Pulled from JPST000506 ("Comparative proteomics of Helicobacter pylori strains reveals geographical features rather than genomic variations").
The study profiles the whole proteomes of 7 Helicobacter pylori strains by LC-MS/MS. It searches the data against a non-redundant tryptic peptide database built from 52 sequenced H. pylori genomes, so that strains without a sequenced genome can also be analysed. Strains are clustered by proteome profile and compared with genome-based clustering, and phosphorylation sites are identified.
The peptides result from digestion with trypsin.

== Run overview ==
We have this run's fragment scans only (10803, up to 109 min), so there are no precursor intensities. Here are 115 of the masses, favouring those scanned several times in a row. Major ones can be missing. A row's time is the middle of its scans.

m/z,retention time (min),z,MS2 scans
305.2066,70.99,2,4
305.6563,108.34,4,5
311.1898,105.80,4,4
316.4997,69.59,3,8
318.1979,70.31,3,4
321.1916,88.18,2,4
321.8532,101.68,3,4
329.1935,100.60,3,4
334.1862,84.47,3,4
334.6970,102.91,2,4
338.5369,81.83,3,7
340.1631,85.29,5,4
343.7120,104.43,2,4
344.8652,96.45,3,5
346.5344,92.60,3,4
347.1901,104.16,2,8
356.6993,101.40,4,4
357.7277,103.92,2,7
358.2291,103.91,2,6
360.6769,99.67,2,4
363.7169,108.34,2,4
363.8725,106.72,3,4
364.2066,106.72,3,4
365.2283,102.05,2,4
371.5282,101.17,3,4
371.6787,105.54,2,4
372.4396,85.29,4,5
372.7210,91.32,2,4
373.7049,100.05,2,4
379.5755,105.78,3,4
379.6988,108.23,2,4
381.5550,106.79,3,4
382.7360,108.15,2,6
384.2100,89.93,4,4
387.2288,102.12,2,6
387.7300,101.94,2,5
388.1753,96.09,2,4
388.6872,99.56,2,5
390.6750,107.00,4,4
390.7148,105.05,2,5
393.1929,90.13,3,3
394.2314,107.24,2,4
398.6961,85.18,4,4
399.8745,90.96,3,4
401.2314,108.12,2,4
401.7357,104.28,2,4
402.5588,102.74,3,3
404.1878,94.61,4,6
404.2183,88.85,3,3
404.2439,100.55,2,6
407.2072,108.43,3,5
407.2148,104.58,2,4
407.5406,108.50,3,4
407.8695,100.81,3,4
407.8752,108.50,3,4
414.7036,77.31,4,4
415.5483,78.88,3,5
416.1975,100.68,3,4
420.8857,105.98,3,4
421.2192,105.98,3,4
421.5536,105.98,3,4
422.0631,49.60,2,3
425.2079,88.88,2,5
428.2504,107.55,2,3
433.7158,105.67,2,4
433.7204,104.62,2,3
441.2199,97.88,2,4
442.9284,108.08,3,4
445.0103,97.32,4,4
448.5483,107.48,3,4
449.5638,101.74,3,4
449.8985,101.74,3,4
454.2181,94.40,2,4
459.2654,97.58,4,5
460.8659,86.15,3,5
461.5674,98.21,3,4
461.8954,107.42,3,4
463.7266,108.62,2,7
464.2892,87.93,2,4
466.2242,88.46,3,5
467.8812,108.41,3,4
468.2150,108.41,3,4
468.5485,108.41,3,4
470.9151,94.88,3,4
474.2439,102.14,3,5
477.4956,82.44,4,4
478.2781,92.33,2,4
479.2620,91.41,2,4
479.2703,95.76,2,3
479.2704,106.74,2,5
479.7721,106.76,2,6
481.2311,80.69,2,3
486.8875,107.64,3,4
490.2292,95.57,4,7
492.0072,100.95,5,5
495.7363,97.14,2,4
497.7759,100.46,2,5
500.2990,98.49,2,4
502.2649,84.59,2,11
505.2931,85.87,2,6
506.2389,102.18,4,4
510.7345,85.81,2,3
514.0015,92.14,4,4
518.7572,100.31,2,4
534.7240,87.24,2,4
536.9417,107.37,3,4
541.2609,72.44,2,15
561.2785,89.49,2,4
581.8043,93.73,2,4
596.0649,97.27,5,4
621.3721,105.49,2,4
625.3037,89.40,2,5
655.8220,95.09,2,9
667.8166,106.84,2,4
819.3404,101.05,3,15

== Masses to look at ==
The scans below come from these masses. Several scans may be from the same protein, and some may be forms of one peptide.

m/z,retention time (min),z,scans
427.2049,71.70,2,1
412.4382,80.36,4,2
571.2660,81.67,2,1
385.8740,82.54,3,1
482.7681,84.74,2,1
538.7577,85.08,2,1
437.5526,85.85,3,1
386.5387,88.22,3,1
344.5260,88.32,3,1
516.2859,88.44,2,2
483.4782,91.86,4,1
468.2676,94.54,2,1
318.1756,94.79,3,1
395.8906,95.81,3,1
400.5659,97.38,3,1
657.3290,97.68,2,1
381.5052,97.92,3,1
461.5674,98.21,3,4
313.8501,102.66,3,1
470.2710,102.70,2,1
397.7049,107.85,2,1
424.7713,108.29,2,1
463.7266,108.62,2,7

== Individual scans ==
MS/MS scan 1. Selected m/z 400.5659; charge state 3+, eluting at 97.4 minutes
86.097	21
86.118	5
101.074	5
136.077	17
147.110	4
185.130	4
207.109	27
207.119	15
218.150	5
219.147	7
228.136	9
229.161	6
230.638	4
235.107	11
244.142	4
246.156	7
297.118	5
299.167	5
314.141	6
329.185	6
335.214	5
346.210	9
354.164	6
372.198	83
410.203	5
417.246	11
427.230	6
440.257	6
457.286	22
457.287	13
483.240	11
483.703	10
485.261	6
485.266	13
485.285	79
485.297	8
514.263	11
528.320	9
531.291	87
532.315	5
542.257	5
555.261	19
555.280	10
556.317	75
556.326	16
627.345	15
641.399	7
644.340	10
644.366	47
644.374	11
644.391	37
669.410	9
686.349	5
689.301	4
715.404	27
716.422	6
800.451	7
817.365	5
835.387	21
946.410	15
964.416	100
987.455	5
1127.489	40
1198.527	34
Top hit: RSQIALNAQAK
Est. probability: 0.99
Protein: Uncharacterized protein (HPKE_08670, A0A7G1HMT2)
Explained peaks:
86.097	21	L/I immonium
86.118	5	n/a
101.074	5	n/a
136.077	17	n/a
147.110	4	y1
185.130	4	int. IA
207.109	27	n/a
207.119	15	n/a
218.150	5	y2
219.147	7	n/a
228.136	9	int. LN
229.161	6	n/a
230.638	4	n/a
235.107	11	n/a
244.142	4	b2
246.156	7	n/a
297.118	5	n/a
299.167	5	n/a
314.141	6	n/a
329.185	6	y3-NH3
335.214	5	n/a
346.210	9	y3
354.164	6	n/a
372.198	83	b3
410.203	5	n/a
417.246	11	y4
427.230	6	int. LNAQ
440.257	6	n/a
457.286	22	n/a
457.287	13	a4
483.240	11	n/a
483.703	10	n/a
485.261	6	n/a
485.266	13	n/a
485.285	79	b4
485.297	8	n/a
514.263	11	y5-NH3
528.320	9	n/a
531.291	87	y5
532.315	5	n/a
542.257	5	n/a
555.261	19	n/a
555.280	10	n/a
556.317	75	b5
556.326	16	n/a
627.345	15	y6-NH3
641.399	7	n/a
644.340	10	n/a
644.366	47	n/a
644.374	11	y6
644.391	37	n/a
669.410	9	b6
686.349	5	n/a
689.301	4	n/a
715.404	27	y7
716.422	6	n/a
800.451	7	n/a
817.365	5	n/a
835.387	21	n/a
946.410	15	n/a
964.416	100	n/a
987.455	5	n/a
1127.489	40	n/a
1198.527	34	n/a

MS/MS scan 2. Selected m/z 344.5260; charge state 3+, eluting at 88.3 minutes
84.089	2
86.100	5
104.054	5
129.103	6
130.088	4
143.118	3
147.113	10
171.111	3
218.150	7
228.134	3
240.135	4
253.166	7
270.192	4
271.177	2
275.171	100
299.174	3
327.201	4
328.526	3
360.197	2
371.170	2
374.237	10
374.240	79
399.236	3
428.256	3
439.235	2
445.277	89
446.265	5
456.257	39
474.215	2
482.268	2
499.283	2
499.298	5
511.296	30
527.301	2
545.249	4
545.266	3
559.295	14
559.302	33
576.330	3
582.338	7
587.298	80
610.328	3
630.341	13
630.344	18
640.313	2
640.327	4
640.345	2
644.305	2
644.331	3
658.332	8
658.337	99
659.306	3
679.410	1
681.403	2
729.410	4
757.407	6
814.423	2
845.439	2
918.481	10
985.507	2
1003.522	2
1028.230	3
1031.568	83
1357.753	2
Top hit: IREGMAVGAK
Est. probability: 0.99
Protein: Large ribosomal subunit protein uL5 (rplE, P56033)
Explained peaks:
84.089	2	n/a
86.100	5	n/a
104.054	5	M immonium
129.103	6	y1-H2O
130.088	4	y1-NH3
143.118	3	int. AV-CO
147.113	10	y1
171.111	3	int. AV
218.150	7	y2
228.134	3	int. AVG
240.135	4	n/a
253.166	7	b2-NH3
270.192	4	b2
271.177	2	n/a
275.171	100	y3
299.174	3	int. AVGA
327.201	4	n/a
328.526	3	n/a
360.197	2	n/a
371.170	2	n/a
374.237	10	n/a
374.240	79	y4
399.236	3	b3
428.256	3	n/a
439.235	2	b4-NH3
445.277	89	y5
446.265	5	n/a
456.257	39	b4
474.215	2	int. REGM
482.268	2	n/a
499.283	2	n/a
499.298	5	n/a
511.296	30	n/a
527.301	2	n/a
545.249	4	n/a
545.266	3	n/a
559.295	14	y6-NH3
559.302	33	a5
576.330	3	n/a
582.338	7	n/a
587.298	80	b5
610.328	3	n/a
630.341	13	a6
630.344	18	n/a
640.313	2	n/a
640.327	4	b6-H2O
640.345	2	n/a
644.305	2	n/a
644.331	3	n/a
658.332	8	b6
658.337	99	n/a
659.306	3	n/a
679.410	1	n/a
681.403	2	n/a
729.410	4	a7
757.407	6	b7
814.423	2	b8
845.439	2	n/a
918.481	10	y9
985.507	2	n/a
1003.522	2	n/a
1028.230	3	n/a
1031.568	83	precursor
1357.753	2	n/a

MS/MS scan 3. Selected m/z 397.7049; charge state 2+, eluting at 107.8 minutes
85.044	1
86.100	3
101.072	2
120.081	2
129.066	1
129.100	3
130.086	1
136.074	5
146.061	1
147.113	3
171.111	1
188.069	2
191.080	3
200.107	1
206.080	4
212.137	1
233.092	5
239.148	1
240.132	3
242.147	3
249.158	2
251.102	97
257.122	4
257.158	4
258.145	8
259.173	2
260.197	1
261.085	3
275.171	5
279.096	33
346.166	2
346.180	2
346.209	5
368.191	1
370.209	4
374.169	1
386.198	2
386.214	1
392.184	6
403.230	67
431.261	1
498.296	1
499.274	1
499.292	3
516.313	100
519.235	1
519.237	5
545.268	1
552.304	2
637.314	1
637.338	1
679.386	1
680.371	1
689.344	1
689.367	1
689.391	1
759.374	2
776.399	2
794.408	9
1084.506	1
Top hit: DYLGAQK
Est. probability: 0.99
Protein: Pyruvate ferredoxin oxidoreductase (DD776_06115, A0A0L0Q4W7)
Explained peaks:
85.044	1	n/a
86.100	3	n/a
101.072	2	Q immonium
120.081	2	n/a
129.066	1	int. GA
129.100	3	n/a
130.086	1	y1-NH3
136.074	5	Y immonium
146.061	1	n/a
147.113	3	y1
171.111	1	int. LG
188.069	2	n/a
191.080	3	n/a
200.107	1	n/a
206.080	4	n/a
212.137	1	n/a
233.092	5	n/a
239.148	1	n/a
240.132	3	n/a
242.147	3	int. LGA
249.158	2	n/a
251.102	97	a2
257.122	4	int. GAQ
257.158	4	y2-H2O
258.145	8	y2-NH3
259.173	2	n/a
260.197	1	n/a
261.085	3	b2-H2O
275.171	5	y2
279.096	33	b2
346.166	2	n/a
346.180	2	n/a
346.209	5	y3
368.191	1	n/a
370.209	4	int. LGAQ
374.169	1	b3-H2O
386.198	2	n/a
386.214	1	n/a
392.184	6	b3
403.230	67	y4
431.261	1	n/a
498.296	1	n/a
499.274	1	n/a
499.292	3	y5-NH3
516.313	100	y5
519.235	1	n/a
519.237	5	n/a
545.268	1	n/a
552.304	2	n/a
637.314	1	n/a
637.338	1	n/a
679.386	1	n/a
680.371	1	n/a
689.344	1	n/a
689.367	1	n/a
689.391	1	n/a
759.374	2	n/a
776.399	2	n/a
794.408	9	precursor
1084.506	1	n/a

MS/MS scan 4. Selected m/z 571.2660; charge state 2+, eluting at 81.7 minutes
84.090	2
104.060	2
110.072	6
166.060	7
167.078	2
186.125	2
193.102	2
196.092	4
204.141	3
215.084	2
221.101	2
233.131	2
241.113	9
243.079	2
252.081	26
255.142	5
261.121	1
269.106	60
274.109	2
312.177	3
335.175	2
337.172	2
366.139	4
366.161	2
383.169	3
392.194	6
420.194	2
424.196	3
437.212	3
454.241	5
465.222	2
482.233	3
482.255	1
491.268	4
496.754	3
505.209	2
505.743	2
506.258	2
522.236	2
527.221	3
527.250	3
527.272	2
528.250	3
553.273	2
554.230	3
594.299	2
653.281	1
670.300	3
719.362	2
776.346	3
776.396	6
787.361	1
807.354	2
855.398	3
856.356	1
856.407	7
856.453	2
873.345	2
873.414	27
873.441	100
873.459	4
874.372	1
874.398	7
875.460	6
Top hit: MHPGNNVGMGK
Est. probability: 0.99
Protein: Large ribosomal subunit protein bL27 (rpmA, P56050)
Explained peaks:
84.090	2	n/a
104.060	2	n/a
110.072	6	H immonium
166.060	7	n/a
167.078	2	n/a
186.125	2	y2-H2O
193.102	2	n/a
196.092	4	n/a
204.141	3	n/a
215.084	2	n/a
221.101	2	n/a
233.131	2	n/a
241.113	9	a2
243.079	2	n/a
252.081	26	n/a
255.142	5	n/a
261.121	1	n/a
269.106	60	b2
274.109	2	n/a
312.177	3	n/a
335.175	2	y3
337.172	2	n/a
366.139	4	n/a
366.161	2	b3
383.169	3	int. PGNN
392.194	6	y4
420.194	2	n/a
424.196	3	n/a
437.212	3	y9 2+
454.241	5	n/a
465.222	2	n/a
482.233	3	int. PGNNV
482.255	1	n/a
491.268	4	y5
496.754	3	n/a
505.209	2	n/a
505.743	2	y10 2+
506.258	2	n/a
522.236	2	n/a
527.221	3	n/a
527.250	3	n/a
527.272	2	n/a
528.250	3	n/a
553.273	2	n/a
554.230	3	n/a
594.299	2	n/a
653.281	1	n/a
670.300	3	n/a
719.362	2	y7
776.346	3	n/a
776.396	6	n/a
787.361	1	n/a
807.354	2	b8
855.398	3	n/a
856.356	1	n/a
856.407	7	y9-NH3
856.453	2	n/a
873.345	2	n/a
873.414	27	y9
873.441	100	n/a
873.459	4	n/a
874.372	1	n/a
874.398	7	n/a
875.460	6	n/a

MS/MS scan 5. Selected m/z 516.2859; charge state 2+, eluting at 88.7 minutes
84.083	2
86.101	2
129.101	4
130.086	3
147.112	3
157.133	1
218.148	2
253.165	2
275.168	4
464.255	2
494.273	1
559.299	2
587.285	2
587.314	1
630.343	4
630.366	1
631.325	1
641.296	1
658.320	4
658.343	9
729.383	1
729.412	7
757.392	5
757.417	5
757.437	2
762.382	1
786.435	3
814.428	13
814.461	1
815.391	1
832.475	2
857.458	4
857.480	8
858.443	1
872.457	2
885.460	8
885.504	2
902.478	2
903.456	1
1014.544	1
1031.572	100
The same neutral mass as scan 2, in a different charge state and at about the same time. Shared peaks include scan 2's b6, b7, b8, y1, y2 and y3.
Top hit: IREGMAVGAK
Est. probability: 0.99
Protein: Large ribosomal subunit protein uL5 (rplE, P56033)
Explained peaks:
84.083	2	n/a
86.101	2	n/a
129.101	4	y1-H2O
130.086	3	y1-NH3
147.112	3	y1
157.133	1	n/a
218.148	2	y2
253.165	2	b2-NH3
275.168	4	y3
464.255	2	n/a
494.273	1	n/a
559.299	2	y6-NH3
587.285	2	n/a
587.314	1	n/a
630.343	4	n/a
630.366	1	n/a
631.325	1	n/a
641.296	1	b6-NH3
658.320	4	n/a
658.343	9	b6
729.383	1	n/a
729.412	7	n/a
757.392	5	b7
757.417	5	n/a
757.437	2	n/a
762.382	1	y8
786.435	3	n/a
814.428	13	b8
814.461	1	n/a
815.391	1	n/a
832.475	2	n/a
857.458	4	a9
857.480	8	n/a
858.443	1	n/a
872.457	2	n/a
885.460	8	b9
885.504	2	n/a
902.478	2	n/a
903.456	1	n/a
1014.544	1	n/a
1031.572	100	n/a

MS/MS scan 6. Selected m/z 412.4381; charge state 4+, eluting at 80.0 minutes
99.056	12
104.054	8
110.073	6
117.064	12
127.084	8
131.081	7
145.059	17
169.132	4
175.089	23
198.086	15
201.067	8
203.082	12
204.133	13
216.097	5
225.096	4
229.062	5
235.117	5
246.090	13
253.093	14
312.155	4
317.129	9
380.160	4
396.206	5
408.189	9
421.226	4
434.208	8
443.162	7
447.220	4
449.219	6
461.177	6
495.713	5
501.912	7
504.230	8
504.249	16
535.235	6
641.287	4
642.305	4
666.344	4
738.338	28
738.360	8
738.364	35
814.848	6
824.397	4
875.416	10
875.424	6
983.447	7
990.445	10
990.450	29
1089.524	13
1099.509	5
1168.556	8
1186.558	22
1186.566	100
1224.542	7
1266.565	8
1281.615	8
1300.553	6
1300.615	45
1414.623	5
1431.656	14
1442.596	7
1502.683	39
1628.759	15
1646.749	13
Top hit: GSAMNPVDHPHGGGEGK
Est. probability: 0.99
Protein: Large ribosomal subunit protein uL2 (rplB, P56030)
Explained peaks:
99.056	12	n/a
104.054	8	M immonium
110.073	6	H immonium
117.064	12	a2
127.084	8	n/a
131.081	7	n/a
145.059	17	b2
169.132	4	n/a
175.089	23	n/a
198.086	15	b3-H2O
201.067	8	n/a
203.082	12	n/a
204.133	13	y2
216.097	5	b3
225.096	4	n/a
229.062	5	n/a
235.117	5	n/a
246.090	13	n/a
253.093	14	n/a
312.155	4	int. PVD
317.129	9	int. AMN
380.160	4	n/a
396.206	5	n/a
408.189	9	precursor-NH3 4+
421.226	4	n/a
434.208	8	y13 3+
443.162	7	b5-H2O
447.220	4	y5
449.219	6	int. PVDH
461.177	6	b5
495.713	5	y10 2+
501.912	7	n/a
504.230	8	n/a
504.249	16	y6
535.235	6	n/a
641.287	4	n/a
642.305	4	n/a
666.344	4	n/a
738.338	28	n/a
738.360	8	y8
738.364	35	n/a
814.848	6	n/a
824.397	4	n/a
875.416	10	y9
875.424	6	n/a
983.447	7	n/a
990.445	10	y10
990.450	29	n/a
1089.524	13	y11
1099.509	5	n/a
1168.556	8	y12-H2O
1186.558	22	y12
1186.566	100	n/a
1224.542	7	n/a
1266.565	8	n/a
1281.615	8	n/a
1300.553	6	n/a
1300.615	45	y13
1414.623	5	y14-NH3
1431.656	14	y14
1442.596	7	n/a
1502.683	39	y15
1628.759	15	n/a
1646.749	13	precursor

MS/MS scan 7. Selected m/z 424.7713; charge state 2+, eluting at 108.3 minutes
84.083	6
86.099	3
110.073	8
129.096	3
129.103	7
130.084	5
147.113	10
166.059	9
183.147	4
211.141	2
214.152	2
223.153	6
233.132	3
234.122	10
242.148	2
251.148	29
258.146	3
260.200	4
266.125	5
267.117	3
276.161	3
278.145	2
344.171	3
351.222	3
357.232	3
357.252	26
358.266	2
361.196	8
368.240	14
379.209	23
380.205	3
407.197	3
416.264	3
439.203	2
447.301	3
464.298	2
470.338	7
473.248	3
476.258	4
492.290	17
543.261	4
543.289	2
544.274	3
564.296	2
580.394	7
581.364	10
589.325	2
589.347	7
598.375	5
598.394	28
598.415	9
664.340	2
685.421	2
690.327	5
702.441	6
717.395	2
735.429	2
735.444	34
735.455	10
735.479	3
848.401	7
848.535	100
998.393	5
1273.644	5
Top hit: IHQIPLK
Est. probability: 0.99
Protein: Uncharacterized protein (HPKE_08670, A0A7G1HMT2)
Explained peaks:
84.083	6	n/a
86.099	3	L/I immonium
110.073	8	H immonium
129.096	3	n/a
129.103	7	y1-H2O
130.084	5	n/a
147.113	10	y1
166.059	9	n/a
183.147	4	n/a
211.141	2	n/a
214.152	2	n/a
223.153	6	a2
233.132	3	n/a
234.122	10	n/a
242.148	2	n/a
251.148	29	b2
258.146	3	n/a
260.200	4	y2
266.125	5	n/a
267.117	3	n/a
276.161	3	n/a
278.145	2	n/a
344.171	3	n/a
351.222	3	n/a
357.232	3	n/a
357.252	26	y3
358.266	2	n/a
361.196	8	b3-H2O
368.240	14	n/a
379.209	23	b3
380.205	3	n/a
407.197	3	n/a
416.264	3	precursor-NH3 2+
439.203	2	n/a
447.301	3	n/a
464.298	2	a4
470.338	7	y4
473.248	3	n/a
476.258	4	n/a
492.290	17	b4
543.261	4	n/a
543.289	2	n/a
544.274	3	n/a
564.296	2	n/a
580.394	7	n/a
581.364	10	y5-NH3
589.325	2	n/a
589.347	7	b5
598.375	5	n/a
598.394	28	y5
598.415	9	n/a
664.340	2	n/a
685.421	2	n/a
690.327	5	n/a
702.441	6	b6
717.395	2	n/a
735.429	2	n/a
735.444	34	n/a
735.455	10	y6
735.479	3	n/a
848.401	7	n/a
848.535	100	precursor
998.393	5	n/a
1273.644	5	n/a

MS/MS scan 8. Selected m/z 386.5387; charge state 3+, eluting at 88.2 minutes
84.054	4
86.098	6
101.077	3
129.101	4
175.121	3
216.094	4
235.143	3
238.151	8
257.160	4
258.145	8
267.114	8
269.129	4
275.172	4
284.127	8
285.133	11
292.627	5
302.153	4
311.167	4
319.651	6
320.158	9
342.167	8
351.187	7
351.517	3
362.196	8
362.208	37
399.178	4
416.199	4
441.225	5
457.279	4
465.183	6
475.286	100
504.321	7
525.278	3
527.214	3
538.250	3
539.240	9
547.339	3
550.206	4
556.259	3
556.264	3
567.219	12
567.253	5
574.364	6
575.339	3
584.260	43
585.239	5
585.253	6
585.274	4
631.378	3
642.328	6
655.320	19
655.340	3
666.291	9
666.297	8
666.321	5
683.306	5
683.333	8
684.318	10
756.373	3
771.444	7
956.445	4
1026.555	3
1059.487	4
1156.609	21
Top hit: FHNQGVISQK
Est. probability: 0.99
Protein: Outer membrane protein (C2R72_06485, A0A2T6VAB4)
Explained peaks:
84.054	4	n/a
86.098	6	L/I immonium
101.077	3	n/a
129.101	4	y1-H2O
175.121	3	n/a
216.094	4	n/a
235.143	3	n/a
238.151	8	y4 2+
257.160	4	y2-H2O
258.145	8	y2-NH3
267.114	8	n/a
269.129	4	n/a
275.172	4	y2
284.127	8	n/a
285.133	11	b2
292.627	5	b5 2+
302.153	4	n/a
311.167	4	n/a
319.651	6	n/a
320.158	9	n/a
342.167	8	b6 2+
351.187	7	n/a
351.517	3	n/a
362.196	8	n/a
362.208	37	y3
399.178	4	b3
416.199	4	n/a
441.225	5	n/a
457.279	4	y4-H2O
465.183	6	n/a
475.286	100	y4
504.321	7	n/a
525.278	3	n/a
527.214	3	n/a
538.250	3	n/a
539.240	9	n/a
547.339	3	n/a
550.206	4	n/a
556.259	3	n/a
556.264	3	a5
567.219	12	n/a
567.253	5	n/a
574.364	6	y5
575.339	3	n/a
584.260	43	b5
585.239	5	n/a
585.253	6	n/a
585.274	4	n/a
631.378	3	y6
642.328	6	n/a
655.320	19	n/a
655.340	3	n/a
666.291	9	n/a
666.297	8	b6-NH3
666.321	5	n/a
683.306	5	n/a
683.333	8	b6
684.318	10	n/a
756.373	3	n/a
771.444	7	n/a
956.445	4	n/a
1026.555	3	n/a
1059.487	4	n/a
1156.609	21	n/a

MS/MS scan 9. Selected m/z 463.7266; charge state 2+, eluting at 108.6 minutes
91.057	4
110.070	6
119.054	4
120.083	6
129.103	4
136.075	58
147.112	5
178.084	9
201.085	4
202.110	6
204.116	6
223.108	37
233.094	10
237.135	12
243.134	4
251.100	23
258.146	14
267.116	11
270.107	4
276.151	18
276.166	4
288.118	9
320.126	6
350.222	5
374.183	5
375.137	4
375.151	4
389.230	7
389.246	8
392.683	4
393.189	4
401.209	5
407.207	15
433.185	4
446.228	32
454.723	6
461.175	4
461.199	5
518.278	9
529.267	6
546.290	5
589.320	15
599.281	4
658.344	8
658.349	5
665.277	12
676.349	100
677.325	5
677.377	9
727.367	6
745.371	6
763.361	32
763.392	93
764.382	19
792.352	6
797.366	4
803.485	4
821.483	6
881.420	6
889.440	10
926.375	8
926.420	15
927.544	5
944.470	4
Top hit: YSSAELEK
Est. probability: 0.99
Protein: S-adenosylmethionine synthase (metK, P56460)
Explained peaks:
91.057	4	n/a
110.070	6	n/a
119.054	4	n/a
120.083	6	n/a
129.103	4	y1-H2O
136.075	58	Y immonium
147.112	5	y1
178.084	9	n/a
201.085	4	int. AE
202.110	6	n/a
204.116	6	n/a
223.108	37	a2
233.094	10	b2-H2O
237.135	12	n/a
243.134	4	int. EL
251.100	23	b2
258.146	14	y2-H2O
267.116	11	n/a
270.107	4	int. SAE-H2O
276.151	18	y2
276.166	4	n/a
288.118	9	int. SAE
320.126	6	b3-H2O
350.222	5	n/a
374.183	5	n/a
375.137	4	n/a
375.151	4	int. SSAE
389.230	7	n/a
389.246	8	y3
392.683	4	n/a
393.189	4	n/a
401.209	5	n/a
407.207	15	n/a
433.185	4	n/a
446.228	32	n/a
454.723	6	precursor-H2O 2+
461.175	4	n/a
461.199	5	n/a
518.278	9	y4
529.267	6	n/a
546.290	5	n/a
589.320	15	y5
599.281	4	n/a
658.344	8	y6-H2O
658.349	5	n/a
665.277	12	n/a
676.349	100	y6
677.325	5	n/a
677.377	9	n/a
727.367	6	n/a
745.371	6	y7-H2O
763.361	32	n/a
763.392	93	y7
764.382	19	n/a
792.352	6	n/a
797.366	4	n/a
803.485	4	n/a
821.483	6	n/a
881.420	6	n/a
889.440	10	n/a
926.375	8	n/a
926.420	15	n/a
927.544	5	n/a
944.470	4	n/a

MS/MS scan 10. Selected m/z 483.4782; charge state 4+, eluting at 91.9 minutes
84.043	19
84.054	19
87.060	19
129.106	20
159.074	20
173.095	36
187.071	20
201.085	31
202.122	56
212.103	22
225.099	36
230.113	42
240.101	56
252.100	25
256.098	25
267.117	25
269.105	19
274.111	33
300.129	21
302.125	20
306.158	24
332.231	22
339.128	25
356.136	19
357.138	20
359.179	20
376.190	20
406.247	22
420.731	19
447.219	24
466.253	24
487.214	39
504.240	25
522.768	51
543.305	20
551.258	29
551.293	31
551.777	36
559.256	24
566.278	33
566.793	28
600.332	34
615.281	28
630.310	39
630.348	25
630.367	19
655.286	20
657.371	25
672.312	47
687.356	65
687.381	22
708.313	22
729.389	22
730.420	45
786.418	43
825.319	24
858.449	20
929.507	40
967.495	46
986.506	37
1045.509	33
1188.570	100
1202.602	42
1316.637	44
Top hit: (cam)-TAEQQNASDAEVSHMKK
Est. probability: 0.85
Could also be: none of these (prob. 0.15)
Protein: DUF465 domain-containing protein (AA973_05620, A0A024C2Q9)
Explained peaks:
84.043	19	n/a
84.054	19	n/a
87.060	19	n/a
129.106	20	n/a
159.074	20	b1
173.095	36	n/a
187.071	20	n/a
201.085	31	n/a
202.122	56	a2
212.103	22	b2-H2O
225.099	36	n/a
230.113	42	b2
240.101	56	n/a
252.100	25	n/a
256.098	25	n/a
267.117	25	n/a
269.105	19	n/a
274.111	33	n/a
300.129	21	n/a
302.125	20	n/a
306.158	24	n/a
332.231	22	n/a
339.128	25	n/a
356.136	19	int. SHM
357.138	20	n/a
359.179	20	n/a
376.190	20	n/a
406.247	22	y3
420.731	19	y7-H2O 2+
447.219	24	n/a
466.253	24	n/a
487.214	39	b4
504.240	25	n/a
522.768	51	y9 2+
543.305	20	y4
551.258	29	n/a
551.293	31	n/a
551.777	36	n/a
559.256	24	n/a
566.278	33	y10 2+
566.793	28	n/a
600.332	34	n/a
615.281	28	b5
630.310	39	n/a
630.348	25	y5
630.367	19	n/a
655.286	20	n/a
657.371	25	n/a
672.312	47	n/a
687.356	65	n/a
687.381	22	n/a
708.313	22	n/a
729.389	22	n/a
730.420	45	n/a
786.418	43	n/a
825.319	24	n/a
858.449	20	y7
929.507	40	n/a
967.495	46	n/a
986.506	37	n/a
1045.509	33	n/a
1188.570	100	n/a
1202.602	42	y11
1316.637	44	y12

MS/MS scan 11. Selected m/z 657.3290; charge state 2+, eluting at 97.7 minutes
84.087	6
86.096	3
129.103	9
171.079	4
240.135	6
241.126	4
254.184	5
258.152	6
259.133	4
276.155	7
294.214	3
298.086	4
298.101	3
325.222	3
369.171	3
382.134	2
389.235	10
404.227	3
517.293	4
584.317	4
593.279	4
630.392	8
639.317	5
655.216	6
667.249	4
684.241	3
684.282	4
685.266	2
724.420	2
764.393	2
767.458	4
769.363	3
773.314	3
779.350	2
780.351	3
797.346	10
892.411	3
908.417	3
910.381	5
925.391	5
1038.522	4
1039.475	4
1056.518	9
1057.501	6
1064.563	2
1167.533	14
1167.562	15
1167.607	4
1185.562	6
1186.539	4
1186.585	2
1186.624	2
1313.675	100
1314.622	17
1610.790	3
Top hit: KEEC(cam)HLQLEK
Est. probability: 0.99
Protein: ABC transporter ATP-binding protein (RGC63_05405, A0AAW9KD54)
Explained peaks:
84.087	6	n/a
86.096	3	L/I immonium
129.103	9	y1-H2O
171.079	4	n/a
240.135	6	b2-H2O
241.126	4	n/a
254.184	5	n/a
258.152	6	n/a
259.133	4	y2-NH3
276.155	7	y2
294.214	3	n/a
298.086	4	n/a
298.101	3	n/a
325.222	3	n/a
369.171	3	b3-H2O
382.134	2	n/a
389.235	10	y3
404.227	3	n/a
517.293	4	y4
584.317	4	n/a
593.279	4	y9 2+
630.392	8	y5
639.317	5	n/a
655.216	6	n/a
667.249	4	b5-NH3
684.241	3	n/a
684.282	4	b5
685.266	2	n/a
724.420	2	n/a
764.393	2	n/a
767.458	4	n/a
769.363	3	a6
773.314	3	n/a
779.350	2	b6-H2O
780.351	3	n/a
797.346	10	b6
892.411	3	n/a
908.417	3	n/a
910.381	5	n/a
925.391	5	n/a
1038.522	4	b8
1039.475	4	y8-NH3
1056.518	9	y8
1057.501	6	n/a
1064.563	2	n/a
1167.533	14	b9
1167.562	15	n/a
1167.607	4	n/a
1185.562	6	y9
1186.539	4	n/a
1186.585	2	n/a
1186.624	2	n/a
1313.675	100	n/a
1314.622	17	n/a
1610.790	3	n/a

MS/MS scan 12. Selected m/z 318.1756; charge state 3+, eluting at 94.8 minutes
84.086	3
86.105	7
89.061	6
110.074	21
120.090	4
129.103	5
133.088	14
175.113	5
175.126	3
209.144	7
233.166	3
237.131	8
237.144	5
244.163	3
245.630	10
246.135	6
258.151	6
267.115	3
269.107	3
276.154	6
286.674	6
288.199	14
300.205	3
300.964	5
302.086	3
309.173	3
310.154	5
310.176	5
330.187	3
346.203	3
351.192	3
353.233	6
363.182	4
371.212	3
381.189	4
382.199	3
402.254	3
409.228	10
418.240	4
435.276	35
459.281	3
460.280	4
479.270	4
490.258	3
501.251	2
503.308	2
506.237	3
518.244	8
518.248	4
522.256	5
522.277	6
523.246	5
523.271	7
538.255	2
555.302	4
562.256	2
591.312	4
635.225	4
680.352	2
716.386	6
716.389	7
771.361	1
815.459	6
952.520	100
Top hit: HVGSHFLR
Est. probability: 0.99
Protein: Flagellar protein FlgN (BB406_07585, A0A496H7I3)
Explained peaks:
84.086	3	n/a
86.105	7	n/a
89.061	6	n/a
110.074	21	H immonium
120.090	4	n/a
129.103	5	n/a
133.088	14	n/a
175.113	5	n/a
175.126	3	n/a
209.144	7	a2
233.166	3	n/a
237.131	8	b2
237.144	5	n/a
244.163	3	n/a
245.630	10	n/a
246.135	6	n/a
258.151	6	n/a
267.115	3	n/a
269.107	3	n/a
276.154	6	n/a
286.674	6	y4 2+
288.199	14	y2
300.205	3	n/a
300.964	5	n/a
302.086	3	n/a
309.173	3	n/a
310.154	5	n/a
310.176	5	n/a
330.187	3	y5 2+
346.203	3	n/a
351.192	3	n/a
353.233	6	n/a
363.182	4	b4-H2O
371.212	3	n/a
381.189	4	b4
382.199	3	n/a
402.254	3	n/a
409.228	10	n/a
418.240	4	y3-NH3
435.276	35	y3
459.281	3	n/a
460.280	4	n/a
479.270	4	n/a
490.258	3	n/a
501.251	2	n/a
503.308	2	n/a
506.237	3	n/a
518.244	8	n/a
518.248	4	b5
522.256	5	n/a
522.277	6	n/a
523.246	5	n/a
523.271	7	n/a
538.255	2	n/a
555.302	4	y4-NH3
562.256	2	n/a
591.312	4	n/a
635.225	4	n/a
680.352	2	n/a
716.386	6	y6
716.389	7	n/a
771.361	1	n/a
815.459	6	y7
952.520	100	precursor

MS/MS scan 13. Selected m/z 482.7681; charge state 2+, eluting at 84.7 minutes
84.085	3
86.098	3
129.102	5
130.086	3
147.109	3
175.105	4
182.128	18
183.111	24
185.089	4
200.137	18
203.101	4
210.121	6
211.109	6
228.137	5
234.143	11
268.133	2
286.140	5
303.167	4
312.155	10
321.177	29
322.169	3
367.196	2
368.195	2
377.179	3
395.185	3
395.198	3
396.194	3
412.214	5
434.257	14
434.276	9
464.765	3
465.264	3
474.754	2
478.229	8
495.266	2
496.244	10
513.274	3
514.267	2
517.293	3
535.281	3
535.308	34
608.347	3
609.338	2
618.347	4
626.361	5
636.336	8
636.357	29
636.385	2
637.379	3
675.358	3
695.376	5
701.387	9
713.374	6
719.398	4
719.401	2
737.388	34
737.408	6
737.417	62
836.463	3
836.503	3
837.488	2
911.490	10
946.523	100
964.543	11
Top hit: QVTTTISSK
Est. probability: 0.99
Protein: a variant or close relative of Adhesin-binding fucosylated histo-blood group antigen (babB, Q7WV77)
Explained peaks:
84.085	3	n/a
86.098	3	L/I immonium
129.102	5	y1-H2O
130.086	3	y1-NH3
147.109	3	n/a
175.105	4	n/a
182.128	18	n/a
183.111	24	n/a
185.089	4	n/a
200.137	18	a2
203.101	4	n/a
210.121	6	b2-H2O
211.109	6	b2-NH3
228.137	5	b2
234.143	11	y2
268.133	2	n/a
286.140	5	n/a
303.167	4	y3-H2O
312.155	10	b3-NH3
321.177	29	y3
322.169	3	n/a
367.196	2	n/a
368.195	2	n/a
377.179	3	n/a
395.185	3	n/a
395.198	3	n/a
396.194	3	n/a
412.214	5	b4-H2O
434.257	14	y4
434.276	9	n/a
464.765	3	n/a
465.264	3	n/a
474.754	2	n/a
478.229	8	n/a
495.266	2	n/a
496.244	10	n/a
513.274	3	b5-H2O
514.267	2	n/a
517.293	3	y5-H2O
535.281	3	n/a
535.308	34	y5
608.347	3	n/a
609.338	2	n/a
618.347	4	y6-H2O
626.361	5	b6-H2O
636.336	8	n/a
636.357	29	y6
636.385	2	n/a
637.379	3	n/a
675.358	3	n/a
695.376	5	n/a
701.387	9	n/a
713.374	6	b7-H2O
719.398	4	y7-H2O
719.401	2	n/a
737.388	34	n/a
737.408	6	y7
737.417	62	n/a
836.463	3	y8
836.503	3	n/a
837.488	2	n/a
911.490	10	n/a
946.523	100	n/a
964.543	11	n/a

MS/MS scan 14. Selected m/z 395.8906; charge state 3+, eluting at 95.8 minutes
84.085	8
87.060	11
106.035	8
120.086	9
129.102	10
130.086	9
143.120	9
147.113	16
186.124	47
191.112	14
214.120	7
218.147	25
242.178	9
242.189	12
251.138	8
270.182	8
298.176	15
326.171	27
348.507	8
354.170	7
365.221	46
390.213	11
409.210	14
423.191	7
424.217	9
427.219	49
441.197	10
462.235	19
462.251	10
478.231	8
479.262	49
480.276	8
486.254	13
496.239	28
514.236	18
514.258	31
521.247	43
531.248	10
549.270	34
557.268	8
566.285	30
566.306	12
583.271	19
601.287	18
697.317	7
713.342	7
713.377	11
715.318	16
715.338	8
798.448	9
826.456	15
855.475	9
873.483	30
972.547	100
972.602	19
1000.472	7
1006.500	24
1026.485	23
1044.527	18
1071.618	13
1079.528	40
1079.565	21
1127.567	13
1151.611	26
Top hit: NVVERQEALK
Est. probability: 0.60
Could also be: none of these (prob. 0.40)
Protein: Demethylmenaquinone methyltransferase (ubiE, A0AAD1D9T5), if the peptide is right
Explained peaks:
84.085	8	n/a
87.060	11	n/a
106.035	8	n/a
120.086	9	n/a
129.102	10	y1-H2O
130.086	9	y1-NH3
143.120	9	n/a
147.113	16	y1
186.124	47	a2
191.112	14	n/a
214.120	7	b2
218.147	25	n/a
242.178	9	n/a
242.189	12	y2-H2O
251.138	8	n/a
270.182	8	n/a
298.176	15	n/a
326.171	27	n/a
348.507	8	n/a
354.170	7	n/a
365.221	46	n/a
390.213	11	precursor-NH3 3+
409.210	14	n/a
423.191	7	n/a
424.217	9	b4-H2O
427.219	49	n/a
441.197	10	n/a
462.235	19	n/a
462.251	10	n/a
478.231	8	n/a
479.262	49	n/a
480.276	8	n/a
486.254	13	n/a
496.239	28	n/a
514.236	18	n/a
514.258	31	n/a
521.247	43	n/a
531.248	10	n/a
549.270	34	n/a
557.268	8	n/a
566.285	30	n/a
566.306	12	n/a
583.271	19	n/a
601.287	18	n/a
697.317	7	n/a
713.342	7	n/a
713.377	11	n/a
715.318	16	n/a
715.338	8	n/a
798.448	9	n/a
826.456	15	n/a
855.475	9	y7-H2O
873.483	30	y7
972.547	100	y8
972.602	19	n/a
1000.472	7	n/a
1006.500	24	n/a
1026.485	23	n/a
1044.527	18	n/a
1071.618	13	y9
1079.528	40	n/a
1079.565	21	n/a
1127.567	13	n/a
1151.611	26	n/a

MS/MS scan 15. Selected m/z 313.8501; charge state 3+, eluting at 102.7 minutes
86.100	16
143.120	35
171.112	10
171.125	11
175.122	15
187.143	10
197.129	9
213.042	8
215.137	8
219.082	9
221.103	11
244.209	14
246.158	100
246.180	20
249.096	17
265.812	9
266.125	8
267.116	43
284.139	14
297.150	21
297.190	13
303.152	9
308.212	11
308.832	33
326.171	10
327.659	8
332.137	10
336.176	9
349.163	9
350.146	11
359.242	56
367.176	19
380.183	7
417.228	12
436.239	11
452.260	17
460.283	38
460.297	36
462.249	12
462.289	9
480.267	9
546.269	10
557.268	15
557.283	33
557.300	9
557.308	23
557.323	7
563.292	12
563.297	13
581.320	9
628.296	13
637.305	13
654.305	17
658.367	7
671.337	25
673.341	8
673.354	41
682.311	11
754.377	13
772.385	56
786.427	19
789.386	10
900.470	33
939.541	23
Top hit: QHTITLAR
Est. probability: 0.99
Protein: DNA protecting protein DprA (B0X56_01860, A0ABD6QYI8)
Explained peaks:
86.100	16	L/I immonium
143.120	35	n/a
171.112	10	n/a
171.125	11	n/a
175.122	15	y1
187.143	10	n/a
197.129	9	n/a
213.042	8	n/a
215.137	8	n/a
219.082	9	n/a
221.103	11	n/a
244.209	14	n/a
246.158	100	y2
246.180	20	n/a
249.096	17	b2-NH3
265.812	9	n/a
266.125	8	b2
267.116	43	n/a
284.139	14	n/a
297.150	21	n/a
297.190	13	n/a
303.152	9	n/a
308.212	11	n/a
308.832	33	n/a
326.171	10	n/a
327.659	8	n/a
332.137	10	n/a
336.176	9	n/a
349.163	9	b3-H2O
350.146	11	b3-NH3
359.242	56	y3
367.176	19	b3
380.183	7	n/a
417.228	12	n/a
436.239	11	n/a
452.260	17	n/a
460.283	38	y4
460.297	36	n/a
462.249	12	b4-H2O
462.289	9	n/a
480.267	9	b4
546.269	10	n/a
557.268	15	n/a
557.283	33	n/a
557.300	9	n/a
557.308	23	n/a
557.323	7	n/a
563.292	12	b5-H2O
563.297	13	n/a
581.320	9	b5
628.296	13	n/a
637.305	13	n/a
654.305	17	n/a
658.367	7	n/a
671.337	25	n/a
673.341	8	n/a
673.354	41	n/a
682.311	11	n/a
754.377	13	n/a
772.385	56	n/a
786.427	19	n/a
789.386	10	n/a
900.470	33	n/a
939.541	23	precursor

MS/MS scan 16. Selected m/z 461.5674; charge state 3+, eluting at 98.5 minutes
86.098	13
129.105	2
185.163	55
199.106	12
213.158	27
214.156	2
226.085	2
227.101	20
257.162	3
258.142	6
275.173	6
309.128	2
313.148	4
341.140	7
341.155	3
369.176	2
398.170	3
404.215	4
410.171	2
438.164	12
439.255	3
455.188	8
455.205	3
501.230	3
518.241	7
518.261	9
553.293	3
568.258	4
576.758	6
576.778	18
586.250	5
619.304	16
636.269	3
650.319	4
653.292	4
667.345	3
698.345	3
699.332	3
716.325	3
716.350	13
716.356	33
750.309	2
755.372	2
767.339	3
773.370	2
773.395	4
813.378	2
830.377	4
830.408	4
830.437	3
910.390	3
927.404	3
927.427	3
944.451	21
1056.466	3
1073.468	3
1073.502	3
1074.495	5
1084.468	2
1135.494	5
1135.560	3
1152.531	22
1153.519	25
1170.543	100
Top hit: LVPENGGPTNEQK
Est. probability: 0.99
Protein: Probable tautomerase HP_0924 (HP_0924, O25581) (or a close relative)
Explained peaks:
86.098	13	L/I immonium
129.105	2	n/a
185.163	55	a2
199.106	12	int. PT
213.158	27	b2
214.156	2	n/a
226.085	2	n/a
227.101	20	int. PE
257.162	3	y2-H2O
258.142	6	y2-NH3
275.173	6	y2
309.128	2	n/a
313.148	4	n/a
341.140	7	n/a
341.155	3	n/a
369.176	2	n/a
398.170	3	int. PENG
404.215	4	y3
410.171	2	n/a
438.164	12	n/a
439.255	3	b4
455.188	8	int. PENGG
455.205	3	n/a
501.230	3	y4-NH3
518.241	7	n/a
518.261	9	y4
553.293	3	b5
568.258	4	n/a
576.758	6	y11-H2O 2+
576.778	18	n/a
586.250	5	n/a
619.304	16	y5
636.269	3	n/a
650.319	4	b7-NH3
653.292	4	n/a
667.345	3	b7
698.345	3	y6-H2O
699.332	3	y6-NH3
716.325	3	n/a
716.350	13	n/a
716.356	33	y6
750.309	2	n/a
755.372	2	y7-H2O
767.339	3	n/a
773.370	2	y7
773.395	4	n/a
813.378	2	y8-NH3
830.377	4	n/a
830.408	4	y8
830.437	3	n/a
910.390	3	n/a
927.404	3	n/a
927.427	3	y9-NH3
944.451	21	y9
1056.466	3	y10-NH3
1073.468	3	n/a
1073.502	3	y10
1074.495	5	n/a
1084.468	2	n/a
1135.494	5	n/a
1135.560	3	n/a
1152.531	22	y11-H2O
1153.519	25	y11-NH3
1170.543	100	y11

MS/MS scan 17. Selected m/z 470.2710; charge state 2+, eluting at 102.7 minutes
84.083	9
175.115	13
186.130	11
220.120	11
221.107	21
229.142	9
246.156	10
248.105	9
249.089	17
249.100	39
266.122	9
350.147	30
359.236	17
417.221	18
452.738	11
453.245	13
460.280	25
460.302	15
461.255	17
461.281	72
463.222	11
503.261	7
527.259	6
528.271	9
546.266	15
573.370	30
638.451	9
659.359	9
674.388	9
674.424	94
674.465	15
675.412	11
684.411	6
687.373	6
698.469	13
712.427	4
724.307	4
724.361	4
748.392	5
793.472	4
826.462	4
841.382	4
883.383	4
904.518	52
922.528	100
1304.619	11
Same neutral mass as scan 15, at another charge and at about the same time. Shared peaks include that scan's b2, y2, y3 and y4.
Top hit: QHTITLAR
Est. probability: 0.99
Protein: DNA protecting protein DprA (B0X56_01860, A0ABD6QYI8)
Explained peaks:
84.083	9	n/a
175.115	13	y1
186.130	11	n/a
220.120	11	n/a
221.107	21	n/a
229.142	9	n/a
246.156	10	y2
248.105	9	n/a
249.089	17	n/a
249.100	39	b2-NH3
266.122	9	b2
350.147	30	b3-NH3
359.236	17	y3
417.221	18	n/a
452.738	11	n/a
453.245	13	int. HTIT
460.280	25	y4
460.302	15	n/a
461.255	17	precursor-H2O 2+
461.281	72	n/a
463.222	11	b4-NH3
503.261	7	n/a
527.259	6	n/a
528.271	9	n/a
546.266	15	n/a
573.370	30	y5
638.451	9	n/a
659.359	9	n/a
674.388	9	n/a
674.424	94	y6
674.465	15	n/a
675.412	11	n/a
684.411	6	n/a
687.373	6	n/a
698.469	13	n/a
712.427	4	n/a
724.307	4	n/a
724.361	4	n/a
748.392	5	b7-NH3
793.472	4	y7-H2O
826.462	4	n/a
841.382	4	n/a
883.383	4	n/a
904.518	52	n/a
922.528	100	n/a
1304.619	11	n/a

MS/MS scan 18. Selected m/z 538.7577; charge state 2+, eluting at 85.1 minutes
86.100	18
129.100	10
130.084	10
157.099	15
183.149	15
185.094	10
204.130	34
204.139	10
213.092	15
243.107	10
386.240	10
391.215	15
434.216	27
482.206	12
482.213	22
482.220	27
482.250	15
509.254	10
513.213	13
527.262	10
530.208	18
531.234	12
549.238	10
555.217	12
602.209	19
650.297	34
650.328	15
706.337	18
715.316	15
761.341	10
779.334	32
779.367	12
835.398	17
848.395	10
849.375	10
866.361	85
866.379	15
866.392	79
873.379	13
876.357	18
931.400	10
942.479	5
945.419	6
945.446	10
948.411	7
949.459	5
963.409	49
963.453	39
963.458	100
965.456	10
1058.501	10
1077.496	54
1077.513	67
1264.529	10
Top hit: IPSETDTEGK
Est. probability: 0.90
Protein: Lon protease (lon, A0AB37UYT2)
Explained peaks:
86.100	18	n/a
129.100	10	y1-H2O
130.084	10	y1-NH3
157.099	15	n/a
183.149	15	a2
185.094	10	n/a
204.130	34	y2
204.139	10	n/a
213.092	15	n/a
243.107	10	n/a
386.240	10	n/a
391.215	15	n/a
434.216	27	y4
482.206	12	n/a
482.213	22	n/a
482.220	27	y9 2+
482.250	15	n/a
509.254	10	n/a
513.213	13	n/a
527.262	10	n/a
530.208	18	int. PSETD
531.234	12	y5-H2O
549.238	10	y5
555.217	12	n/a
602.209	19	n/a
650.297	34	y6
650.328	15	n/a
706.337	18	n/a
715.316	15	n/a
761.341	10	y7-H2O
779.334	32	y7
779.367	12	n/a
835.398	17	n/a
848.395	10	n/a
849.375	10	n/a
866.361	85	n/a
866.379	15	y8
866.392	79	n/a
873.379	13	b8
876.357	18	n/a
931.400	10	n/a
942.479	5	n/a
945.419	6	y9-H2O
945.446	10	n/a
948.411	7	n/a
949.459	5	n/a
963.409	49	y9
963.453	39	n/a
963.458	100	n/a
965.456	10	n/a
1058.501	10	n/a
1077.496	54	n/a
1077.513	67	n/a
1264.529	10	n/a

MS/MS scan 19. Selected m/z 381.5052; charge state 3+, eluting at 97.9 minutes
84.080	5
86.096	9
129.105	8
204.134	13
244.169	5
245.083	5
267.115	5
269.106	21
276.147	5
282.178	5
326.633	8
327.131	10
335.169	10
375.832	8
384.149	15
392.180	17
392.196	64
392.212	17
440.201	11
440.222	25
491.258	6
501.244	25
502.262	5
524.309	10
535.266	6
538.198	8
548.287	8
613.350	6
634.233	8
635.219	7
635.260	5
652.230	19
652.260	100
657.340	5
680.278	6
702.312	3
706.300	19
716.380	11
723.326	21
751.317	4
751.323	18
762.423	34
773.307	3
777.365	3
Against scan 4, the neutral mass is about 0.98 Da heavier. Recurring here: that scan's b2, y3, y4 and y5.
Top hit: MHPGN(deam)NVGMGK
Est. probability: 0.55
Could also be: MHPGNN(deam)VGMGK (prob. 0.35)
Protein: Large ribosomal subunit protein bL27 (rpmA, P56050)
Explained peaks, taking the likeliest candidate:
84.080	5	K-NH3 immonium
86.096	9	n/a
129.105	8	n/a
204.134	13	y2
244.169	5	n/a
245.083	5	n/a
267.115	5	n/a
269.106	21	b2
276.147	5	n/a
282.178	5	n/a
326.633	8	b6 2+
327.131	10	n/a
335.169	10	y3
375.832	8	precursor-NH3 3+
384.149	15	int. PGN(deam)N
392.180	17	n/a
392.196	64	y4
392.212	17	n/a
440.201	11	n/a
440.222	25	n/a
491.258	6	y5
501.244	25	n/a
502.262	5	n/a
524.309	10	n/a
535.266	6	n/a
538.198	8	b5
548.287	8	n/a
613.350	6	n/a
634.233	8	b6-H2O
635.219	7	b6-NH3
635.260	5	n/a
652.230	19	n/a
652.260	100	b6
657.340	5	n/a
680.278	6	n/a
702.312	3	n/a
706.300	19	n/a
716.380	11	n/a
723.326	21	a7
751.317	4	b7
751.323	18	n/a
762.423	34	n/a
773.307	3	n/a
777.365	3	y8

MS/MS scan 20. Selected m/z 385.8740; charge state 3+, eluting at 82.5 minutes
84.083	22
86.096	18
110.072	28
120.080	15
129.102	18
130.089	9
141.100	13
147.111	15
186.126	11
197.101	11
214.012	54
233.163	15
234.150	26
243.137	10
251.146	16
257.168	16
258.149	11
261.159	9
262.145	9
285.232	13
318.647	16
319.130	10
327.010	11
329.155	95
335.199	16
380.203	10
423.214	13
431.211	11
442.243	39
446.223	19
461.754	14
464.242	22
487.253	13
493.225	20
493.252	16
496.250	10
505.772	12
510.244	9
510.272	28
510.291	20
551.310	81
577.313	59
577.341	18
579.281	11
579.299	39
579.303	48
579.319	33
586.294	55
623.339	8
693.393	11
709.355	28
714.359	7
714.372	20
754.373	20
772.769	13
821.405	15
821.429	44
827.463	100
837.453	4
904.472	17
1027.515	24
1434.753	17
Top hit: GRDIHLETSK
Est. probability: 0.99
Protein: DNA polymerase I (polA, P56105)
Explained peaks:
84.083	22	n/a
86.096	18	L/I immonium
110.072	28	H immonium
120.080	15	n/a
129.102	18	y1-H2O
130.089	9	n/a
141.100	13	n/a
147.111	15	y1
186.126	11	n/a
197.101	11	b2-NH3
214.012	54	n/a
233.163	15	n/a
234.150	26	n/a
243.137	10	n/a
251.146	16	n/a
257.168	16	n/a
258.149	11	n/a
261.159	9	n/a
262.145	9	n/a
285.232	13	n/a
318.647	16	n/a
319.130	10	n/a
327.010	11	n/a
329.155	95	b3
335.199	16	y3
380.203	10	precursor-NH3 3+
423.214	13	n/a
431.211	11	int. LETS
442.243	39	b4
446.223	19	y4-H2O
461.754	14	n/a
464.242	22	y4
487.253	13	n/a
493.225	20	n/a
493.252	16	n/a
496.250	10	b9-H2O 2+
505.772	12	n/a
510.244	9	n/a
510.272	28	n/a
510.291	20	n/a
551.310	81	n/a
577.313	59	y5
577.341	18	n/a
579.281	11	n/a
579.299	39	b5
579.303	48	n/a
579.319	33	n/a
586.294	55	n/a
623.339	8	n/a
693.393	11	n/a
709.355	28	n/a
714.359	7	n/a
714.372	20	y6
754.373	20	n/a
772.769	13	n/a
821.405	15	n/a
821.429	44	b7
827.463	100	y7
837.453	4	n/a
904.472	17	b8-H2O
1027.515	24	n/a
1434.753	17	n/a

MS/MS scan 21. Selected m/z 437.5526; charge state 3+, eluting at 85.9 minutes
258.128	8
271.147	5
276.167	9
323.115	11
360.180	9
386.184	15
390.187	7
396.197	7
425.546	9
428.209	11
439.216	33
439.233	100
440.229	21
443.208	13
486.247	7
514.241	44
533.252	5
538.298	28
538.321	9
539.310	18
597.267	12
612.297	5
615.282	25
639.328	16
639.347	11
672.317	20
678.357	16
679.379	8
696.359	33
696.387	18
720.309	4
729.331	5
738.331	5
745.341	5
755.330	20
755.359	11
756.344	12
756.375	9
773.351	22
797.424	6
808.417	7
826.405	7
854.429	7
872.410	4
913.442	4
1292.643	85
Top hit: NRN(deam)GATGTVYTR
Est. probability: 0.90
Could also be: N(deam)RNGATGTVYTR (prob. 0.05)
Protein: Replicative DNA helicase DnaB (dnaB, O25916)
Explained peaks, taking the likeliest candidate:
258.128	8	n/a
271.147	5	b2
276.167	9	y2
323.115	11	n/a
360.180	9	n/a
386.184	15	b3
390.187	7	n/a
396.197	7	n/a
425.546	9	n/a
428.209	11	b9-NH3 2+
439.216	33	n/a
439.233	100	y3
440.229	21	n/a
443.208	13	b4
486.247	7	n/a
514.241	44	b5
533.252	5	n/a
538.298	28	y4
538.321	9	n/a
539.310	18	n/a
597.267	12	b6-H2O
612.297	5	n/a
615.282	25	b6
639.328	16	n/a
639.347	11	y5
672.317	20	b7
678.357	16	y6-H2O
679.379	8	n/a
696.359	33	y6
696.387	18	n/a
720.309	4	n/a
729.331	5	n/a
738.331	5	n/a
745.341	5	n/a
755.330	20	b8-H2O
755.359	11	n/a
756.344	12	n/a
756.375	9	n/a
773.351	22	b8
797.424	6	y7
808.417	7	n/a
826.405	7	n/a
854.429	7	n/a
872.410	4	b9
913.442	4	n/a
1292.643	85	n/a

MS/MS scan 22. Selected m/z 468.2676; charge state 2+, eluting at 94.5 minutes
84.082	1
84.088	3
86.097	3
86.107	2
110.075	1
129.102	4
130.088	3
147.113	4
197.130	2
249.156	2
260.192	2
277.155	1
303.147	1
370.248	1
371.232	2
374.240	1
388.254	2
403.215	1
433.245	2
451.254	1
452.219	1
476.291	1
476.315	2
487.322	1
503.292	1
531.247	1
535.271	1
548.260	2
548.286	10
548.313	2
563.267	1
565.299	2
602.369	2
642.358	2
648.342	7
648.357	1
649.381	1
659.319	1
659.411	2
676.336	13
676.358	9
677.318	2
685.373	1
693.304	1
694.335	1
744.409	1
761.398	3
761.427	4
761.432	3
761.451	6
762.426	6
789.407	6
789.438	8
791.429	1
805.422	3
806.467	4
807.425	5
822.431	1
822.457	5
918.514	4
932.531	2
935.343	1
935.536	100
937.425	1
Top hit: LYRDQLK
Est. probability: 0.99
Protein: SurA protein (RGC53_05705, A0AAW8XFV0)
Explained peaks:
84.082	1	K-NH3 immonium
84.088	3	n/a
86.097	3	L/I immonium
86.107	2	n/a
110.075	1	n/a
129.102	4	y1-H2O
130.088	3	y1-NH3
147.113	4	y1
197.130	2	n/a
249.156	2	a2
260.192	2	y2
277.155	1	b2
303.147	1	n/a
370.248	1	y3-H2O
371.232	2	y3-NH3
374.240	1	n/a
388.254	2	y3
403.215	1	y6-NH3 2+
433.245	2	n/a
451.254	1	n/a
452.219	1	n/a
476.291	1	n/a
476.315	2	n/a
487.322	1	n/a
503.292	1	y4
531.247	1	b4-NH3
535.271	1	n/a
548.260	2	n/a
548.286	10	b4
548.313	2	n/a
563.267	1	n/a
565.299	2	n/a
602.369	2	n/a
642.358	2	y5-NH3
648.342	7	n/a
648.357	1	n/a
649.381	1	n/a
659.319	1	b5-NH3
659.411	2	n/a
676.336	13	b5
676.358	9	n/a
677.318	2	n/a
685.373	1	n/a
693.304	1	n/a
694.335	1	n/a
744.409	1	n/a
761.398	3	n/a
761.427	4	n/a
761.432	3	a6
761.451	6	n/a
762.426	6	n/a
789.407	6	n/a
789.438	8	b6
791.429	1	n/a
805.422	3	y6-NH3
806.467	4	n/a
807.425	5	n/a
822.431	1	n/a
822.457	5	y6
918.514	4	n/a
932.531	2	n/a
935.343	1	n/a
935.536	100	precursor
937.425	1	n/a

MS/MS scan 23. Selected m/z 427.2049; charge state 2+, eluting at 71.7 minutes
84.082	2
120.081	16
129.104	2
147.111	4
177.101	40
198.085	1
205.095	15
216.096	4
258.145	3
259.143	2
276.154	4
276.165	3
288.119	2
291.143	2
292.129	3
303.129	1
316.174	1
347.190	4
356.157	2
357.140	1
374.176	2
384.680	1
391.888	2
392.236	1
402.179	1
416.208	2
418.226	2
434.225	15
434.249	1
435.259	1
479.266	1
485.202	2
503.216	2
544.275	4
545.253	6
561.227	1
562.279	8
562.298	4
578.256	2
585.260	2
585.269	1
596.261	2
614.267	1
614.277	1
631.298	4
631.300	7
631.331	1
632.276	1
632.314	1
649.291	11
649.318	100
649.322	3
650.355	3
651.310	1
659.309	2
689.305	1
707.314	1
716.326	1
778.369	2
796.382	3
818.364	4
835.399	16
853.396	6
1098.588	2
Top hit: GFSQSAEK
Est. probability: 0.99
Protein: Pyruvate ferredoxin oxidoreductase (DD776_06115, A0A0L0Q4W7)
Explained peaks:
84.082	2	n/a
120.081	16	F immonium
129.104	2	n/a
147.111	4	y1
177.101	40	a2
198.085	1	int. SQ-H2O
205.095	15	b2
216.096	4	int. SQ
258.145	3	y2-H2O
259.143	2	n/a
276.154	4	y2
276.165	3	n/a
288.119	2	int. SAE
291.143	2	n/a
292.129	3	b3
303.129	1	int. SQS
316.174	1	n/a
347.190	4	y3
356.157	2	n/a
357.140	1	n/a
374.176	2	n/a
384.680	1	n/a
391.888	2	n/a
392.236	1	n/a
402.179	1	b4-H2O
416.208	2	y4-H2O
418.226	2	n/a
434.225	15	y4
434.249	1	n/a
435.259	1	n/a
479.266	1	n/a
485.202	2	n/a
503.216	2	n/a
544.275	4	y5-H2O
545.253	6	y5-NH3
561.227	1	b6-NH3
562.279	8	y5
562.298	4	n/a
578.256	2	b6
585.260	2	n/a
585.269	1	n/a
596.261	2	n/a
614.267	1	n/a
614.277	1	n/a
631.298	4	n/a
631.300	7	y6-H2O
631.331	1	n/a
632.276	1	y6-NH3
632.314	1	n/a
649.291	11	n/a
649.318	100	y6
649.322	3	n/a
650.355	3	n/a
651.310	1	n/a
659.309	2	n/a
689.305	1	n/a
707.314	1	n/a
716.326	1	n/a
778.369	2	y7-H2O
796.382	3	y7
818.364	4	n/a
835.399	16	n/a
853.396	6	precursor
1098.588	2	n/a

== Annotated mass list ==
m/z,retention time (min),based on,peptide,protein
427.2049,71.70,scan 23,GFSQSAEK,Pyruvate ferredoxin oxidoreductase (A0A0L0Q4W7)
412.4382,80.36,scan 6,GSAMNPVDHPHGGGEGK,rplB
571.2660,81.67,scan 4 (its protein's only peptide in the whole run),MHPGNNVGMGK,rpmA (rests on one peptide)
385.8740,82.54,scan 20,GRDIHLETSK,polA
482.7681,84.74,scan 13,QVTTTISSK,a variant or close relative of babB
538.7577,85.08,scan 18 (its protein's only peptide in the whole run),IPSETDTEGK,lon (rests on one peptide)
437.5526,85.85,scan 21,NRN(deam)GATGTVYTR (site uncertain),dnaB
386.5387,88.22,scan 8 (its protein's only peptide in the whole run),FHNQGVISQK,Outer membrane protein (A0A2T6VAB4) (rests on one peptide)
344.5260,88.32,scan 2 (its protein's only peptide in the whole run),IREGMAVGAK,rplE (rests on one peptide)
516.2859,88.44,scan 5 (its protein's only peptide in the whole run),IREGMAVGAK,rplE (rests on one peptide)
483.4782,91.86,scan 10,(cam)-TAEQQNASDAEVSHMKK,DUF465 domain-containing protein (A0A024C2Q9)
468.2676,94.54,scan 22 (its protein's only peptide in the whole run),LYRDQLK,SurA protein (A0AAW8XFV0) (rests on one peptide)
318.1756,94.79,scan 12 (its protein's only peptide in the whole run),HVGSHFLR,Flagellar protein FlgN (A0A496H7I3) (rests on one peptide)
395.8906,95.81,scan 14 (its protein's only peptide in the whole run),NVVERQEALK (uncertain),"ubiE, if the peptide is right (rests on one peptide)"
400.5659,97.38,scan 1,RSQIALNAQAK,Uncharacterized protein (A0A7G1HMT2)
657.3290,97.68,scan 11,KEEC(cam)HLQLEK,ABC transporter ATP-binding protein (A0AAW9KD54)
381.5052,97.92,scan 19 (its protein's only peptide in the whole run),MHPGN(deam)NVGMGK (site uncertain),rpmA (rests on one peptide)
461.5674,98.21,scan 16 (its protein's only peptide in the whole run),LVPENGGPTNEQK,HP_0924 (or a close relative) (rests on one peptide)
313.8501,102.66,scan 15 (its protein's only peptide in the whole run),QHTITLAR,DNA protecting protein DprA (A0ABD6QYI8) (rests on one peptide)
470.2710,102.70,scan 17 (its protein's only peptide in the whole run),QHTITLAR,DNA protecting protein DprA (A0ABD6QYI8) (rests on one peptide)
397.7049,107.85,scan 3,DYLGAQK,Pyruvate ferredoxin oxidoreductase (A0A0L0Q4W7)
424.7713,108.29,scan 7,IHQIPLK,Uncharacterized protein (A0A7G1HMT2)
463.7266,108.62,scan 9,YSSAELEK,metK

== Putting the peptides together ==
- Scans 1 and 7: 2 peptides of Uncharacterized protein (HPKE_08670, A0A7G1HMT2). These scans cover residues 123-129 and 305-315 of its 342 residues.
- Scans 3 and 23: 2 peptides of Pyruvate ferredoxin oxidoreductase (DD776_06115, A0A0L0Q4W7). These scans cover residues 10-17 and 272-278 of its 314 residues.